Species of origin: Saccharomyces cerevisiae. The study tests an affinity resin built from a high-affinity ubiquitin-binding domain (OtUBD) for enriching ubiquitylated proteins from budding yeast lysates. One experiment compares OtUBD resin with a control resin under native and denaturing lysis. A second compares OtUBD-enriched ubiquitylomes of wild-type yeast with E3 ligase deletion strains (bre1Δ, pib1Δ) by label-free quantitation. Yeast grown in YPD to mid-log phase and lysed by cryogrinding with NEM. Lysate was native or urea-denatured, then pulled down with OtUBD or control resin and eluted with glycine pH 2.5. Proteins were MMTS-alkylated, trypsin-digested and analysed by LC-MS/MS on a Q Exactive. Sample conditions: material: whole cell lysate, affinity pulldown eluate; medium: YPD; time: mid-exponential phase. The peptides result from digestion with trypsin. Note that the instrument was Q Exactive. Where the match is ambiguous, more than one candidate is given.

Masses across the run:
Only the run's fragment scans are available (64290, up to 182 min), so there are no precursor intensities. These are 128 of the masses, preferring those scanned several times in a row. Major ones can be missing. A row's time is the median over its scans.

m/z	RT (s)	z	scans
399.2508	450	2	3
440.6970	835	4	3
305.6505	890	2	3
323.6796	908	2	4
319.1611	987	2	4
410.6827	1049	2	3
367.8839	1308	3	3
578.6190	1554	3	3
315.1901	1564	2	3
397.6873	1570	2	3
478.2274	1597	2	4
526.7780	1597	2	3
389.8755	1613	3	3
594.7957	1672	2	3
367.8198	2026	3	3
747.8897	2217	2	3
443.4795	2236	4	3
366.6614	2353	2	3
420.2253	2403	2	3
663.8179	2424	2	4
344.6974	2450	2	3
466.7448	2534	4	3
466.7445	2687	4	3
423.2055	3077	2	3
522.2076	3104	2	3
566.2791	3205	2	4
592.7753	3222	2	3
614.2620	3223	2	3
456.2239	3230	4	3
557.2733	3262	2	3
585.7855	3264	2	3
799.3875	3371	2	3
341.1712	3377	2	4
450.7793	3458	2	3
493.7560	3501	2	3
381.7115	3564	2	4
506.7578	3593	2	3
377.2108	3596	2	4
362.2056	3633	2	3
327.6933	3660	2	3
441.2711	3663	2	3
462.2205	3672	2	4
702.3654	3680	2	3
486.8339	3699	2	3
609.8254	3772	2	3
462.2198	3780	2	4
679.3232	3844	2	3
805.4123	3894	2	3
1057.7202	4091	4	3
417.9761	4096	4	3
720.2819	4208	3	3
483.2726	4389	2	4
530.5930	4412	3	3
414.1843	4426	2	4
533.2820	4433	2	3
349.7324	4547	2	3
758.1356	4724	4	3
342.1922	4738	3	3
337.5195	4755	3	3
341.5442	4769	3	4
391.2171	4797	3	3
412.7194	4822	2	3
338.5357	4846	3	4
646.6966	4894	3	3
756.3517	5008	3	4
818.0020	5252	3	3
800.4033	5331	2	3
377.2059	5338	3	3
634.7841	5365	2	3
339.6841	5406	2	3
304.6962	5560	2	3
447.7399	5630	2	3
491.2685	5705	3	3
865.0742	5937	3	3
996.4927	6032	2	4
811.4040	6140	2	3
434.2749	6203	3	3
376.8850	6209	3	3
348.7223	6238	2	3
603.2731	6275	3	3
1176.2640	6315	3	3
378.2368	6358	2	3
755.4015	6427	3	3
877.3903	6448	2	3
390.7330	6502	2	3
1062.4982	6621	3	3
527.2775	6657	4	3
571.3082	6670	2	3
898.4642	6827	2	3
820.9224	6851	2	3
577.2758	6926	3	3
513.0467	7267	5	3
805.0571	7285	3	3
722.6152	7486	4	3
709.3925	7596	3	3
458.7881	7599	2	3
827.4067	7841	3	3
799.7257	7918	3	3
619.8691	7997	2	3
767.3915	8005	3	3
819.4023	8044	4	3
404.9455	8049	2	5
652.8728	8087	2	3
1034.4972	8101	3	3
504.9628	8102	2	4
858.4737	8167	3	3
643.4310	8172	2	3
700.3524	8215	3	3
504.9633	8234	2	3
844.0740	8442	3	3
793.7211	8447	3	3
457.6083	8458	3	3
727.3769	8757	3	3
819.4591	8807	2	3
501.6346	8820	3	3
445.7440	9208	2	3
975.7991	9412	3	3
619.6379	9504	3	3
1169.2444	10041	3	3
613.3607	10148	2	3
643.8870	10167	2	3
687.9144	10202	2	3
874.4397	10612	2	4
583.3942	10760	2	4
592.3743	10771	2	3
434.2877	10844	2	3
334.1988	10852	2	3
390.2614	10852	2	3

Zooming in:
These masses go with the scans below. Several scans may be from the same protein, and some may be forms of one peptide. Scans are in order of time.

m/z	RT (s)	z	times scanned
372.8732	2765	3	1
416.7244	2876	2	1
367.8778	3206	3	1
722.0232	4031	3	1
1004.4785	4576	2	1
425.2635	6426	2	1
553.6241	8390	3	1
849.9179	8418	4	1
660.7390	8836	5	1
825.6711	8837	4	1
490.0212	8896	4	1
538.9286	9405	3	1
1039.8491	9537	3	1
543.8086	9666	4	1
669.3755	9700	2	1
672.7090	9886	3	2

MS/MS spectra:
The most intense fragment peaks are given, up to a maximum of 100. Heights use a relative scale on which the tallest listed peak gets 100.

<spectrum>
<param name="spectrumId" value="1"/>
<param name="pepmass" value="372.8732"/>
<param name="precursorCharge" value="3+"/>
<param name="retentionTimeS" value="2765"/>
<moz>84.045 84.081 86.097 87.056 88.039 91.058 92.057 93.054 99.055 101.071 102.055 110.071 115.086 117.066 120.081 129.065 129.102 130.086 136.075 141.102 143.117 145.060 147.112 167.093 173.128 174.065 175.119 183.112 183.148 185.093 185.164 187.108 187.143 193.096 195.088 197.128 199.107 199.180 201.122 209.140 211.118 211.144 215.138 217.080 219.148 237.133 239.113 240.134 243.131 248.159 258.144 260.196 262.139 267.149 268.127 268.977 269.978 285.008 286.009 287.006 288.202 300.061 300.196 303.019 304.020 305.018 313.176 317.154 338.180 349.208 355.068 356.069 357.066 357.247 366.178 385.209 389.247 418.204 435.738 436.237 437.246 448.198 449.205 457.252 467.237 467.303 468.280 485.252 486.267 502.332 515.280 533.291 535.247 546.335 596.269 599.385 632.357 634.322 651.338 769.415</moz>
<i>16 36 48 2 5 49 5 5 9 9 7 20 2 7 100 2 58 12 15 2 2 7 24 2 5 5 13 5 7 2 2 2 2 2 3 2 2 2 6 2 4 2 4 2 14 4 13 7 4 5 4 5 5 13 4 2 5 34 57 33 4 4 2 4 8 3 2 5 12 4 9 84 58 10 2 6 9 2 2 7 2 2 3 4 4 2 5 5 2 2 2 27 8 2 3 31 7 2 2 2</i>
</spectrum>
Matched peaks: 147.11 [y1+ +K] | 248.16 [y2+ +T] | 349.21 [y3+ +T] | 436.24 [y4+ +S] | 533.29 [y5+ +P] | 267.15 [y5++] | 632.36 [y6+ +V] | 769.42 [y7+ +H] | 385.21 [y7++] | 435.74 [y8++ +T] | 485.25 [b4+] | 243.13 [b4++] | 129.10 [y1-H2O+] | 130.09 [y1-NH3+] | 515.28 [y5-H2O+] | 258.14 [y5-H2O++] | 467.24 [b4-H2O+] | 219.15 [a2+] | 457.25 [a4+] | 338.18 [int VTH] | 437.25 [int VTHV] | 84.08 [K-NH3 immonium] | 110.07 [H immonium] | 120.08 [F immonium]
Putative peptide: FVTHVPSTTK
ID confidence: very strong
Also possible: n/a
Source protein: Sulfite reductase [NADPH] flavoprotein component (MET10, P39692)

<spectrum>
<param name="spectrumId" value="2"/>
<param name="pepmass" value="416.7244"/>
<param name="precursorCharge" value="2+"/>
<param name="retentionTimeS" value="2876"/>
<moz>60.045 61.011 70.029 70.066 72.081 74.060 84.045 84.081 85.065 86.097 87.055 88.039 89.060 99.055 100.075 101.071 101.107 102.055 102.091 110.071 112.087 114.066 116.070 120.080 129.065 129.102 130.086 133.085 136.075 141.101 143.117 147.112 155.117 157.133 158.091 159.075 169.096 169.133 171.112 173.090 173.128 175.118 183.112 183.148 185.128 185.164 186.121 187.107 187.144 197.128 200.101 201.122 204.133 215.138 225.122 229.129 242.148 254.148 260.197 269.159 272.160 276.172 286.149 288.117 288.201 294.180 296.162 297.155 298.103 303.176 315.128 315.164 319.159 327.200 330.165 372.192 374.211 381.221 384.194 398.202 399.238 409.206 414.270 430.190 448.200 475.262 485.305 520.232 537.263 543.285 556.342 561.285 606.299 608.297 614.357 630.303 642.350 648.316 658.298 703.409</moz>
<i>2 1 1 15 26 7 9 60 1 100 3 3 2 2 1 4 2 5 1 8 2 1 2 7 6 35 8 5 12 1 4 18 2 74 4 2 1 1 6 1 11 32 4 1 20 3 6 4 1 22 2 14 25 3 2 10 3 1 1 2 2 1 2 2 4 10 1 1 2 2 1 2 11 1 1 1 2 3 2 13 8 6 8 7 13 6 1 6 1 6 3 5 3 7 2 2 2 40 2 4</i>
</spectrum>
Matched peaks: 147.11 [y1+ +K] | 204.13 [y2+ +G] | 319.16 [y3+ +D] | 448.20 [y4+ +E] | 561.29 [y5+ +L] | 648.32 [y6+ +S] | 185.13 [b2+ +AL] | 272.16 [b3+ +S] | 129.10 [y1-H2O+] | 130.09 [y1-NH3+] | 186.12 [y2-H2O+] | 187.11 [y2-NH3+] | 430.19 [y4-H2O+] | 630.30 [y6-H2O+] | 254.15 [b3-H2O+] | 157.13 [a2+] | 173.13 [int LS-CO] | 183.11 [int LS-H2O] | 201.12 [int LS] | 330.17 [int SLE] | 60.05 [S immonium] | 84.05 [E-H2O immonium] | 84.08 [K-NH3 immonium] | 86.10 [L/I immonium] | 88.04 [D immonium] | 101.11 [K immonium] | 102.06 [E immonium]
Putative peptide: ALSLEDGK
ID confidence: very strong
Also possible: n/a
Source protein: Sulfite reductase [NADPH] flavoprotein component (MET10, P39692)

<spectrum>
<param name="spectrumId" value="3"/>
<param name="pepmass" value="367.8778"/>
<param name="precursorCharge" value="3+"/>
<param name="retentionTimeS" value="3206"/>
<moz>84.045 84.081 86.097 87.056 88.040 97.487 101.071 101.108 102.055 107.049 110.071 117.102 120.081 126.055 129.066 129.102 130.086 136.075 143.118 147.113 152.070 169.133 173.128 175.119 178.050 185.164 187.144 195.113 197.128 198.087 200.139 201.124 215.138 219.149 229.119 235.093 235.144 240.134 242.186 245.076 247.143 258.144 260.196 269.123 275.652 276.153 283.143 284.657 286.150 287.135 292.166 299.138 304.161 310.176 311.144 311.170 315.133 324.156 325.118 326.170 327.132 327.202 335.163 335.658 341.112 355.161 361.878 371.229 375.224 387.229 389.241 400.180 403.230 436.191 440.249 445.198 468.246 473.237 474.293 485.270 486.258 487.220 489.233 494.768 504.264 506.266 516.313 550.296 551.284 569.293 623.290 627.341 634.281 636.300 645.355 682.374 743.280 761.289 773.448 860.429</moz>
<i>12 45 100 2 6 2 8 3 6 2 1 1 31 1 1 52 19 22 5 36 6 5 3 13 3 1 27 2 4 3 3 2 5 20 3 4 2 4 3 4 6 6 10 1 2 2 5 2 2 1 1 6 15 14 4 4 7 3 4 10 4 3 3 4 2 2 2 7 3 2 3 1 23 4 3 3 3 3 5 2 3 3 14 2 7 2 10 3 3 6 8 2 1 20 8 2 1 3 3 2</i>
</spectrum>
Matched peaks: 147.11 [y1+ +K] | 260.20 [y2+ +L] | 389.24 [y3+ +E] | 504.26 [y4+ +D] | 860.43 [y7+ +ENL] | 494.77 [y8++ +K] | 242.19 [b2+ +IK] | 371.23 [b3+ +E] | 485.27 [b4+ +N] | 129.10 [y1-H2O+] | 130.09 [y1-NH3+] | 486.26 [y4-H2O+] | 468.25 [b4-NH3+] | 84.05 [E-H2O immonium] | 84.08 [K-NH3 immonium] | 86.10 [L/I immonium] | 87.06 [N immonium] | 88.04 [D immonium] | 101.11 [K immonium] | 102.06 [E immonium]
Putative peptide: IKENLDELK
ID confidence: strong
Also possible: n/a
Source protein: Sulfite reductase [NADPH] flavoprotein component (MET10, P39692)

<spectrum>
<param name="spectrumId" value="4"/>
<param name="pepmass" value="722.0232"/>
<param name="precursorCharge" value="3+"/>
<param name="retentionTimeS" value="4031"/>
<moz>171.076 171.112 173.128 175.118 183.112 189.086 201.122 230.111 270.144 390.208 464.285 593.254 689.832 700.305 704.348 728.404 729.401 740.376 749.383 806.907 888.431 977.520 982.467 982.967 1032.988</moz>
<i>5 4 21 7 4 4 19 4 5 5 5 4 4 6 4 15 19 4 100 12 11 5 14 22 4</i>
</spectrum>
Matched peaks: 175.12 [y1+ +R] | 749.38 [y13++] | 888.43 [y15++ +YD] | 982.47 [y17++ +ST] | 1032.99 [y18++ +T] | 201.12 [b2+ +VT] | 740.38 [y13-H2O++] | 183.11 [b2-H2O+] | 270.14 [b3-H2O+] | 173.13 [a2+] | 171.08 [int TS-H2O] | 189.09 [int TS] | 982.97 [y17++ 13C]
Putative peptide: VTSTYDPTTNYSSTTTLRR
ID confidence: strong
Also possible: n/a
Source protein: Phosphatidylinositol 4,5-bisphosphate 5-phosphatase INP54 (INP54, Q08227)

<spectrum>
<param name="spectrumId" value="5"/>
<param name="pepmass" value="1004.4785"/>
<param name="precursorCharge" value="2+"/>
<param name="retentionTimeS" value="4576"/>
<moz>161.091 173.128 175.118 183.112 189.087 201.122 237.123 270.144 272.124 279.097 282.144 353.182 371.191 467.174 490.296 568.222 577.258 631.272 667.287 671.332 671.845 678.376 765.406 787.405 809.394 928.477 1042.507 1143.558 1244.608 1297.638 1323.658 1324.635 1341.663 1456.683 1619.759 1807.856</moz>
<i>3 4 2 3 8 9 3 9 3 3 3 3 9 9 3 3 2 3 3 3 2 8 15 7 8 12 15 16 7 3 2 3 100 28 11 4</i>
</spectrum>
Relative to scan 4, this peptide measures about 156.11 Da lighter. The peaks in common include scan 4's b2+ and y1+. Shifted by that mass, divided by the ion's charge: that scan's y13++ to 671.33 (y12++ here).
Matched peaks: 175.12 [y1+ +R] | 490.30 [y4+ +TTL] | 678.38 [y6+ +ST] | 765.41 [y7+ +S] | 928.48 [y8+ +Y] | 1042.51 [y9+ +N] | 1143.56 [y10+ +T] | 1244.61 [y11+ +T] | 1341.66 [y12+ +P] | 671.33 [y12++] | 1456.68 [y13+ +D] | 1619.76 [y14+ +Y] | 201.12 [b2+ +VT] | 667.29 [b6+] | 1323.66 [y12-H2O+] | 1324.64 [y12-NH3+] | 183.11 [b2-H2O+] | 270.14 [b3-H2O+] | 371.19 [b4-H2O+] | 173.13 [a2+] | 161.09 [int TS-CO] | 189.09 [int TS] | 279.10 [int YD] | 467.17 [int STYD] | 577.26 [int PTTNY]
Putative peptide: VTSTYDPTTNYSSTTTLR
ID confidence: very strong
Also possible: n/a
Source protein: Phosphatidylinositol 4,5-bisphosphate 5-phosphatase INP54 (INP54, Q08227)

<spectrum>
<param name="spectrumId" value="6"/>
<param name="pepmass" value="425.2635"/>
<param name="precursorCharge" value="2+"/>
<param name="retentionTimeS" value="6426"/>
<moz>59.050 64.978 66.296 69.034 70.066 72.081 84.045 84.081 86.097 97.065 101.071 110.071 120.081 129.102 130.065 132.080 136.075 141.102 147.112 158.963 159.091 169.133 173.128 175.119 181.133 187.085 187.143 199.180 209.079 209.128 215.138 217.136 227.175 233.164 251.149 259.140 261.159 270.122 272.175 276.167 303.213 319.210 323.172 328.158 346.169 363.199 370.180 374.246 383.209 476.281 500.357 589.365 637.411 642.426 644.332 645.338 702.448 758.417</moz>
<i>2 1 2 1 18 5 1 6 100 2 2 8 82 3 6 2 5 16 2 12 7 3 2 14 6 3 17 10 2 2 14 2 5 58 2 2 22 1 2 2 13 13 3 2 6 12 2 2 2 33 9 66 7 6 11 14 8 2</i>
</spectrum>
Matched peaks: 175.12 [y1+ +R] | 276.17 [y2+ +T] | 363.20 [y3+ +S] | 476.28 [y4+ +L] | 589.37 [y5+ +L] | 702.45 [y6+ +L] | 261.16 [b2+ +FL] | 374.25 [b3+ +L] | 259.14 [y2-NH3+] | 346.17 [y3-NH3+] | 233.16 [a2+] | 199.18 [int LL-CO] | 227.18 [int LL] | 86.10 [L/I immonium] | 120.08 [F immonium]
Putative peptide: FLLLSTR
ID confidence: very strong
Also possible: n/a
Source protein: Helicase SEN1 (SEN1, Q00416)

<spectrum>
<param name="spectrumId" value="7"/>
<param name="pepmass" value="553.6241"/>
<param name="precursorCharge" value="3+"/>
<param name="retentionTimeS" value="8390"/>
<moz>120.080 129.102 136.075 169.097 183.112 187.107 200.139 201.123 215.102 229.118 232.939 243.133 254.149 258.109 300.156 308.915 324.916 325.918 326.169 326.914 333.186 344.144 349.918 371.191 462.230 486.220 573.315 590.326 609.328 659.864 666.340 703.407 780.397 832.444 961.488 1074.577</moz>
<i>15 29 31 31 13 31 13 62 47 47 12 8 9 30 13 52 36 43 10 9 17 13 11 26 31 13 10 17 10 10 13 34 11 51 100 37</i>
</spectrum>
Matched peaks: 333.19 [y3+ +ASR] | 462.23 [y4+ +E] | 590.33 [y5+ +K] | 703.41 [y6+ +L] | 832.44 [y7+ +E] | 961.49 [y8+ +E] | 1074.58 [y9+ +I] | 573.32 [y10++ +A] | 666.34 [y12++ +DA] | 780.40 [y14++ +DL] | 215.10 [b2+ +VD] | 187.11 [a2+] | 201.12 [int DL-CO] | 229.12 [int DL] | 243.13 [int IE] | 258.11 [int DAA] | 300.16 [int LDA] | 344.14 [int DLD] | 371.19 [int LDAA]
Putative peptide: VDLDAAIEELKEASR
ID confidence: very strong
Also possible: n/a
Source protein: Sulfite reductase [NADPH] flavoprotein component (MET10, P39692)

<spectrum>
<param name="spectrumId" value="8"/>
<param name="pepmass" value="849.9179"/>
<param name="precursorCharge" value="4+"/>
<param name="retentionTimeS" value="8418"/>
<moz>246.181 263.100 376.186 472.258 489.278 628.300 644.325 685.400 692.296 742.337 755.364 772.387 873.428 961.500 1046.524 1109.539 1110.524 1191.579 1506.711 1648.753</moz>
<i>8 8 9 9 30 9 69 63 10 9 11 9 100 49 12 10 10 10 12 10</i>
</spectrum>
Matched peaks: 246.18 [y2+ +VK] | 644.33 [y6+] | 772.39 [y7+ +Q] | 873.43 [y8+ +T] | 1506.71 [y13+] | 489.28 [b4+] | 685.40 [b6+ +PV] | 1648.75 [b14+] | 755.36 [y7-NH3+] | 472.26 [b4-NH3+]
Putative peptide: KFNVPVPSEQEDDYKLPMEYITQGPDEVK with an M+1 precursor
ID confidence: strong
Also possible: n/a
Source protein: Helicase SEN1 (SEN1, Q00416)

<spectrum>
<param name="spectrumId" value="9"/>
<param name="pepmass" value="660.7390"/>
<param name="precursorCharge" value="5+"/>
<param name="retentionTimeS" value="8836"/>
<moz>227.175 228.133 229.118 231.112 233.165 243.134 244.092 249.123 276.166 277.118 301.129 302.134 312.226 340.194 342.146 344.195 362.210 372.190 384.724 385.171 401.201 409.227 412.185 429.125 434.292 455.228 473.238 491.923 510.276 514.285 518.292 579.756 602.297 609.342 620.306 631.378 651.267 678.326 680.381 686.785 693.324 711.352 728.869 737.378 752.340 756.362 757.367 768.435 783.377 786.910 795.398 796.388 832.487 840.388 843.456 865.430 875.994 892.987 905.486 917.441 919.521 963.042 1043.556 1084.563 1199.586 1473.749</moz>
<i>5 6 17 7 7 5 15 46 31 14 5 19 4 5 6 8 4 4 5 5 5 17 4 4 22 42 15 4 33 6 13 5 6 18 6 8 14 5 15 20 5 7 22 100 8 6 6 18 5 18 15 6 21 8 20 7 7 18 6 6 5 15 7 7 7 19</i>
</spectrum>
Matched peaks: 276.17 [y2+ +TR] | 518.29 [y4+ +LE] | 631.38 [y5+ +L] | 768.44 [y6+ +H] | 384.72 [y6++] | 905.49 [y7+ +H] | 510.28 [y8++ +N] | 1473.75 [y12+] | 737.38 [y12++] | 491.92 [y12+++] | 786.91 [y13++ +V] | 843.46 [y14++ +L] | 892.99 [y15++ +V] | 1043.56 [y18++ +SDV] | 277.12 [b2+ +EF] | 728.87 [y12-NH3++] | 372.19 [b3-H2O+] | 473.24 [b4-H2O+] | 620.31 [b5-H2O+] | 783.38 [b6-H2O+] | 840.39 [b7-H2O+] | 249.12 [a2+] | 362.21 [a3+] | 227.18 [int LL] | 228.13 [int LN] | 243.13 [int LE] | 244.09 [int NE] | 302.13 [int SDV] | 312.23 [int VVL] | 401.20 [int SDVV] | 412.19 [int TFY]
Putative peptide: EFLTFYGLNESDVVLVPNKDNHHLLETR
ID confidence: strong
Also possible: n/a
Source protein: Sulfite reductase [NADPH] flavoprotein component (MET10, P39692)

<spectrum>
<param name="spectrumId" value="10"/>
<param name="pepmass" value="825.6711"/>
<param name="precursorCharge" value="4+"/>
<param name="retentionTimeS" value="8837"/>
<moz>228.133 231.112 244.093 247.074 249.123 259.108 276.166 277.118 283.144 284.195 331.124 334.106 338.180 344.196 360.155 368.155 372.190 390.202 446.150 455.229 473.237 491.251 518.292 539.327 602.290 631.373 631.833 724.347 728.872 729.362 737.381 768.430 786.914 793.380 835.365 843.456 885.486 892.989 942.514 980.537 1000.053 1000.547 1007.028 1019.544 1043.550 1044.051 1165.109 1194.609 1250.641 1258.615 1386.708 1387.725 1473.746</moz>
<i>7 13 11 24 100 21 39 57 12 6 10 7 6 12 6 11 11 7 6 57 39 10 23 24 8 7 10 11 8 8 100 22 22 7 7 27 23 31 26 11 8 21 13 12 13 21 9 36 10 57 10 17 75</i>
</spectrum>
Same neutral mass as scan 9, in a different charge state and at about the same time. Shared peaks include scan 9's y5+, y6+, y12+, y12++, y13++, y14++, y15++ and y18++.
Matched peaks: 276.17 [y2+ +TR] | 518.29 [y4+ +LE] | 631.37 [y5+ +L] | 768.43 [y6+ +H] | 1019.54 [y8+ +NH] | 631.83 [y10++ +KD] | 1473.75 [y12+ +PN] | 737.38 [y12++] | 786.91 [y13++ +V] | 843.46 [y14++ +L] | 892.99 [y15++ +V] | 942.51 [y16++ +V] | 1043.55 [y18++ +SD] | 1165.11 [y20++ +NE] | 277.12 [b2+ +EF] | 390.20 [b3+ +L] | 491.25 [b4+ +T] | 728.87 [y12-NH3++] | 259.11 [b2-H2O+] | 372.19 [b3-H2O+] | 473.24 [b4-H2O+] | 249.12 [a2+] | 228.13 [int LN] | 244.09 [int NE] | 331.12 [int NES] | 446.15 [int NESD] | 1044.05 [y18++ 13C]
Putative peptide: EFLTFYGLNESDVVLVPNKDNHHLLETR
ID confidence: very strong
Also possible: n/a
Source protein: Sulfite reductase [NADPH] flavoprotein component (MET10, P39692)

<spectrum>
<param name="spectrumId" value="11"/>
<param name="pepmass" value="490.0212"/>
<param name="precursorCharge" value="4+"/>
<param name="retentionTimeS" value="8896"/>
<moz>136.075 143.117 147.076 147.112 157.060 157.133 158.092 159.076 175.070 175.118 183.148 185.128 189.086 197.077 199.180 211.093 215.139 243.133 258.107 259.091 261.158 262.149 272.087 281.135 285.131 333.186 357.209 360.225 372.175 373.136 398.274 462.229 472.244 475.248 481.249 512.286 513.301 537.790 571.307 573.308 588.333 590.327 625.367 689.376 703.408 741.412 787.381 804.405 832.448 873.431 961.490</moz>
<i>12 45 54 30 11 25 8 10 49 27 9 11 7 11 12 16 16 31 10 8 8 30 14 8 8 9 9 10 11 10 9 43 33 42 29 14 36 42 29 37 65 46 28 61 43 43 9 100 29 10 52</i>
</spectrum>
Against scan 7, this peptide measures about 298.21 Da heavier. The peaks in common include that scan's y3+, y4+, y5+, y6+, y7+, y8+ and y10++. Moved by the same mass: scan 7's b2+ to 513.30 (b5+ here).
Matched peaks: 175.12 [y1+ +R] | 262.15 [y2+ +S] | 333.19 [y3+ +A] | 462.23 [y4+ +E] | 590.33 [y5+ +K] | 703.41 [y6+ +L] | 832.45 [y7+ +E] | 961.49 [y8+ +E] | 481.25 [y8++] | 537.79 [y9++ +I] | 573.31 [y10++ +A] | 398.27 [b4+] | 513.30 [b5+ +D] | 741.41 [b7+ +LD] | 158.09 [y1-NH3+] | 472.24 [y8-H2O++] | 143.12 [a2+] | 157.13 [int AI-CO] | 159.08 [int AS] | 185.13 [int AI] | 215.14 [int IE-CO] | 243.13 [int IE] | 258.11 [int DAA] | 259.09 [int EE] | 372.18 [int IEE]
Putative peptide: GIKVDLDAAIEELKEASR
ID confidence: very strong
Also possible: n/a
Source protein: Sulfite reductase [NADPH] flavoprotein component (MET10, P39692)

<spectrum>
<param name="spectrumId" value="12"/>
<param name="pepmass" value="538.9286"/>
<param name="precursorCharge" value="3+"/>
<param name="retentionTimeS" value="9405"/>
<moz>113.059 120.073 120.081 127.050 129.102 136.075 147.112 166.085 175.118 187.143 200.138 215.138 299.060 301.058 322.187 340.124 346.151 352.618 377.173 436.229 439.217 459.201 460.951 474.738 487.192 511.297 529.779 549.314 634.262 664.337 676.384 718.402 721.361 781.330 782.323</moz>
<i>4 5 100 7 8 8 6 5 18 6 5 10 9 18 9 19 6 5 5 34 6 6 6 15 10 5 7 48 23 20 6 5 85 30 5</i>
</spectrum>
Matched peaks: 175.12 [y1+ +R] | 322.19 [y2+ +F] | 436.23 [y3+ +N] | 549.31 [y4+ +L] | 664.34 [y5+ +D] | 721.36 [y6+ +G] | 340.12 [b3+ +SDH] | 487.19 [b4+ +F] | 634.26 [b5+ +F] | 781.33 [b6+ +F] | 459.20 [a4+] | 120.08 [F immonium]
Putative peptide: SDHFFFLGDLNFR
ID confidence: very strong
Also possible: n/a
Source protein: Phosphatidylinositol 4,5-bisphosphate 5-phosphatase INP54 (INP54, Q08227)

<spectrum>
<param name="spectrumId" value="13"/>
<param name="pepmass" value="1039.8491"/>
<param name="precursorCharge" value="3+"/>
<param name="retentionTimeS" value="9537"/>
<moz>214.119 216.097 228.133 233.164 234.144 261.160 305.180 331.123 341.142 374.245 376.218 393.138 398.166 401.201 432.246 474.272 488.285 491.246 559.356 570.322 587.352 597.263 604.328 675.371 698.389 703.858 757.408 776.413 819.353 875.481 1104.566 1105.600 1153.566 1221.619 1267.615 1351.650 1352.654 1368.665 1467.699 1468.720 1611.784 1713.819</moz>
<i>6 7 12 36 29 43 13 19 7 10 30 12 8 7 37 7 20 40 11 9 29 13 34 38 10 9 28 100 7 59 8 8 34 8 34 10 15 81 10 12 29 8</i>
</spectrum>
Matched peaks: 234.14 [y2+ +SK] | 305.18 [y3+ +A] | 376.22 [y4+ +A] | 491.25 [y5+ +D] | 604.33 [y6+ +L] | 675.37 [y7+ +A] | 776.41 [y8+ +T] | 875.48 [y9+ +V] | 1153.57 [y11+ +DY] | 1267.62 [y12+ +N] | 1368.67 [y13+ +T] | 1611.78 [y16+ +GSV] | 261.16 [b2+ +FL] | 374.25 [b3+ +L] | 488.29 [b4+ +N] | 587.35 [b5+ +V] | 1105.60 [b10+] | 570.32 [b5-NH3+] | 698.39 [b7-NH3+] | 233.16 [a2+] | 559.36 [a5+] | 214.12 [int NV] | 216.10 [int TN] | 228.13 [int LN] | 331.12 [int TND] | 393.14 [int NYD] | 401.20 [int TALD]
Putative peptide: FLLNVGALNYDNATGSVTNDYVTALDAASK
ID confidence: very strong
Also possible: n/a
Source protein: Sulfite reductase [NADPH] flavoprotein component (MET10, P39692)

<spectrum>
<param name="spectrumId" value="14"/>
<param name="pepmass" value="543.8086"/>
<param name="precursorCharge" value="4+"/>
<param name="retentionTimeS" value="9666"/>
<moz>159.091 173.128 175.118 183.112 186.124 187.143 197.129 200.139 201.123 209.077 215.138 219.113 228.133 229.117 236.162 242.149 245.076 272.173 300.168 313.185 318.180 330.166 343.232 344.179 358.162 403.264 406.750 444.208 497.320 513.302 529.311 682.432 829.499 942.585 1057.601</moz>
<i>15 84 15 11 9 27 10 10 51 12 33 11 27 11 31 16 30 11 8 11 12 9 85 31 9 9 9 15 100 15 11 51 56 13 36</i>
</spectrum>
Matched peaks: 175.12 [y1+ +R] | 497.32 [y4+ +PPK] | 682.43 [y6+ +GK] | 829.50 [y7+ +F] | 942.59 [y8+ +I] | 1057.60 [y9+ +D] | 529.31 [y9++] | 201.12 [b2+ +TV] | 513.30 [b5+ +LQA] | 183.11 [b2-H2O+] | 173.13 [a2+] | 186.12 [int GK] | 200.14 [int NL-CO] | 219.11 [int AF] | 228.13 [int NL] | 229.12 [int VE] | 242.15 [int LQ] | 313.19 [int LQA] | 318.18 [int AFV]
Putative peptide: TVLQAFVENLDIFGKPPKR
ID confidence: strong
Also possible: n/a
Source protein: Sulfite reductase [NADPH] flavoprotein component (MET10, P39692)

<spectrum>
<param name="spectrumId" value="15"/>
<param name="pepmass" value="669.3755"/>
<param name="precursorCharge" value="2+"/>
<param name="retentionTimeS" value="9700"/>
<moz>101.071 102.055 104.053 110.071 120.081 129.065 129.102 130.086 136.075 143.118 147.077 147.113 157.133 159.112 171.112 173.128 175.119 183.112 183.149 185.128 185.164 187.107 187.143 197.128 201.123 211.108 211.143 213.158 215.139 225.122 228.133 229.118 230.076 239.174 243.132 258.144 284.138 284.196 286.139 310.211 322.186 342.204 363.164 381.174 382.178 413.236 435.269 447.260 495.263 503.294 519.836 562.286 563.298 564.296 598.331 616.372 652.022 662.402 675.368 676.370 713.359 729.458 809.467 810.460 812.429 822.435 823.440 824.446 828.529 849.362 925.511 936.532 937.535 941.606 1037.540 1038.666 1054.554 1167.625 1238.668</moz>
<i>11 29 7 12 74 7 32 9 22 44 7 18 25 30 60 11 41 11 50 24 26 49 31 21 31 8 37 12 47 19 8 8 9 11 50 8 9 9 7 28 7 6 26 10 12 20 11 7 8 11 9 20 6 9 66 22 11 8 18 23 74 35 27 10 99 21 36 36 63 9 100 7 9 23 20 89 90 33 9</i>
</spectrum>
Matched peaks: 175.12 [y1+ +R] | 322.19 [y2+ +F] | 435.27 [y3+ +L] | 598.33 [y4+ +Y] | 713.36 [y5+ +D] | 812.43 [y6+ +V] | 925.51 [y7+ +L] | 1054.55 [y8+ +E] | 1167.63 [y9+ +I] | 1238.67 [y10+ +A] | 171.11 [b2+ +VA] | 284.20 [b3+ +I] | 413.24 [b4+ +E] | 143.12 [a2+] | 342.20 [int ELV] | 102.06 [E immonium] | 120.08 [F immonium] | 136.08 [Y immonium]
Putative peptide: VAIELVDYLFR
ID confidence: very strong
Also possible: n/a
Source protein: Helicase SEN1 (SEN1, Q00416)

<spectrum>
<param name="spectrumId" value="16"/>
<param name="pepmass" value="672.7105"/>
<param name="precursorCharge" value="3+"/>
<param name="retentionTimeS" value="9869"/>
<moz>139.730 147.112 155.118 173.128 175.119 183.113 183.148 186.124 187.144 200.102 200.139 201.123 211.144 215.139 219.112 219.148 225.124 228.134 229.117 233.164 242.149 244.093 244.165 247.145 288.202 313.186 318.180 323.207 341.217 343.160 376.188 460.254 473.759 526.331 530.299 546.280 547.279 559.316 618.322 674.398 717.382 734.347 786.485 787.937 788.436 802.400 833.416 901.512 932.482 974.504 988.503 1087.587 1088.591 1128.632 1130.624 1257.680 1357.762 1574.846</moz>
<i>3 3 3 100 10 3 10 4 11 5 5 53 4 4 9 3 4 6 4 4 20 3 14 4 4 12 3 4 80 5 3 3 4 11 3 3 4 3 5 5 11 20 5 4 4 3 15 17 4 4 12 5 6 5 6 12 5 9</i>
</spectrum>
Against scan 14, the neutral mass is about 156.10 Da lighter. Shared peaks include scan 14's b2+. Shifted by that mass: scan 14's y4+ to 341.22 (y3+ here), y6+ to 526.33 (y5+ here), y8+ to 786.49 (y7+ here), y9+ to 901.51 (y8+ here).
Matched peaks: 147.11 [y1+ +K] | 244.17 [y2+ +P] | 341.22 [y3+ +P] | 526.33 [y5+ +GK] | 786.49 [y7+ +IF] | 901.51 [y8+ +D] | 1128.63 [y10+ +NL] | 1257.68 [y11+ +E] | 1574.85 [y14+ +AFV] | 787.94 [y14++] | 201.12 [b2+ +TV] | 323.21 [y3-H2O+] | 183.11 [b2-H2O+] | 173.13 [a2+] | 186.12 [int GK] | 200.10 [int QA] | 200.14 [int NL-CO] | 219.11 [int AF] | 219.15 [int FV-CO] | 228.13 [int NL] | 229.12 [int VE] | 242.15 [int LQ] | 244.09 [int EN] | 247.15 [int FV] | 313.19 [int LQA] | 318.18 [int AFV] | 343.16 [int VEN] | 376.19 [int FVE] | 460.25 [int LQAF] | 788.44 [y14++ 13C]
Putative peptide: TVLQAFVENLDIFGKPPK
ID confidence: very strong
Also possible: n/a
Source protein: Sulfite reductase [NADPH] flavoprotein component (MET10, P39692)

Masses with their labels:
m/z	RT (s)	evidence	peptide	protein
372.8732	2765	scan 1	FVTHVPSTTK	MET10
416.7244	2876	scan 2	ALSLEDGK	MET10
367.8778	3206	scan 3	IKENLDELK	MET10
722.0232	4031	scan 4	VTSTYDPTTNYSSTTTLRR	INP54
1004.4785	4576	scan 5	VTSTYDPTTNYSSTTTLR	INP54
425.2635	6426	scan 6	FLLLSTR	SEN1
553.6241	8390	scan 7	VDLDAAIEELKEASR	MET10
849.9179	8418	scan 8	KFNVPVPSEQEDDYKLPMEYITQGPDEVK with an M+1 precursor	SEN1
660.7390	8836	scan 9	EFLTFYGLNESDVVLVPNKDNHHLLETR	MET10
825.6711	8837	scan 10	EFLTFYGLNESDVVLVPNKDNHHLLETR	MET10
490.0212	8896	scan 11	GIKVDLDAAIEELKEASR	MET10
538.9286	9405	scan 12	SDHFFFLGDLNFR	INP54
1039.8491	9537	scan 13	FLLNVGALNYDNATGSVTNDYVTALDAASK	MET10
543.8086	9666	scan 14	TVLQAFVENLDIFGKPPKR	MET10
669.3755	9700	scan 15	VAIELVDYLFR	SEN1
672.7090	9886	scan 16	TVLQAFVENLDIFGKPPK	MET10

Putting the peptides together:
- Scans 1, 2, 3, 7, 9, 10, 11, 13, 14 and 16: 9 peptides of Sulfite reductase [NADPH] flavoprotein component (MET10, P39692). These scans cover residues 122-151, 291-300, 394-401, 703-749, 966-974 and 1012-1029 of its 1035 residues.
- Scans 4, 5 and 12: 3 peptides of Phosphatidylinositol 4,5-bisphosphate 5-phosphatase INP54 (INP54, Q08227). These scans cover residues 196-227 of its 384 residues.
- Scans 6, 8 and 15: 3 peptides of Helicase SEN1 (SEN1, Q00416). These scans cover residues 637-643, 1724-1734 and 1874-1902 of its 2231 residues.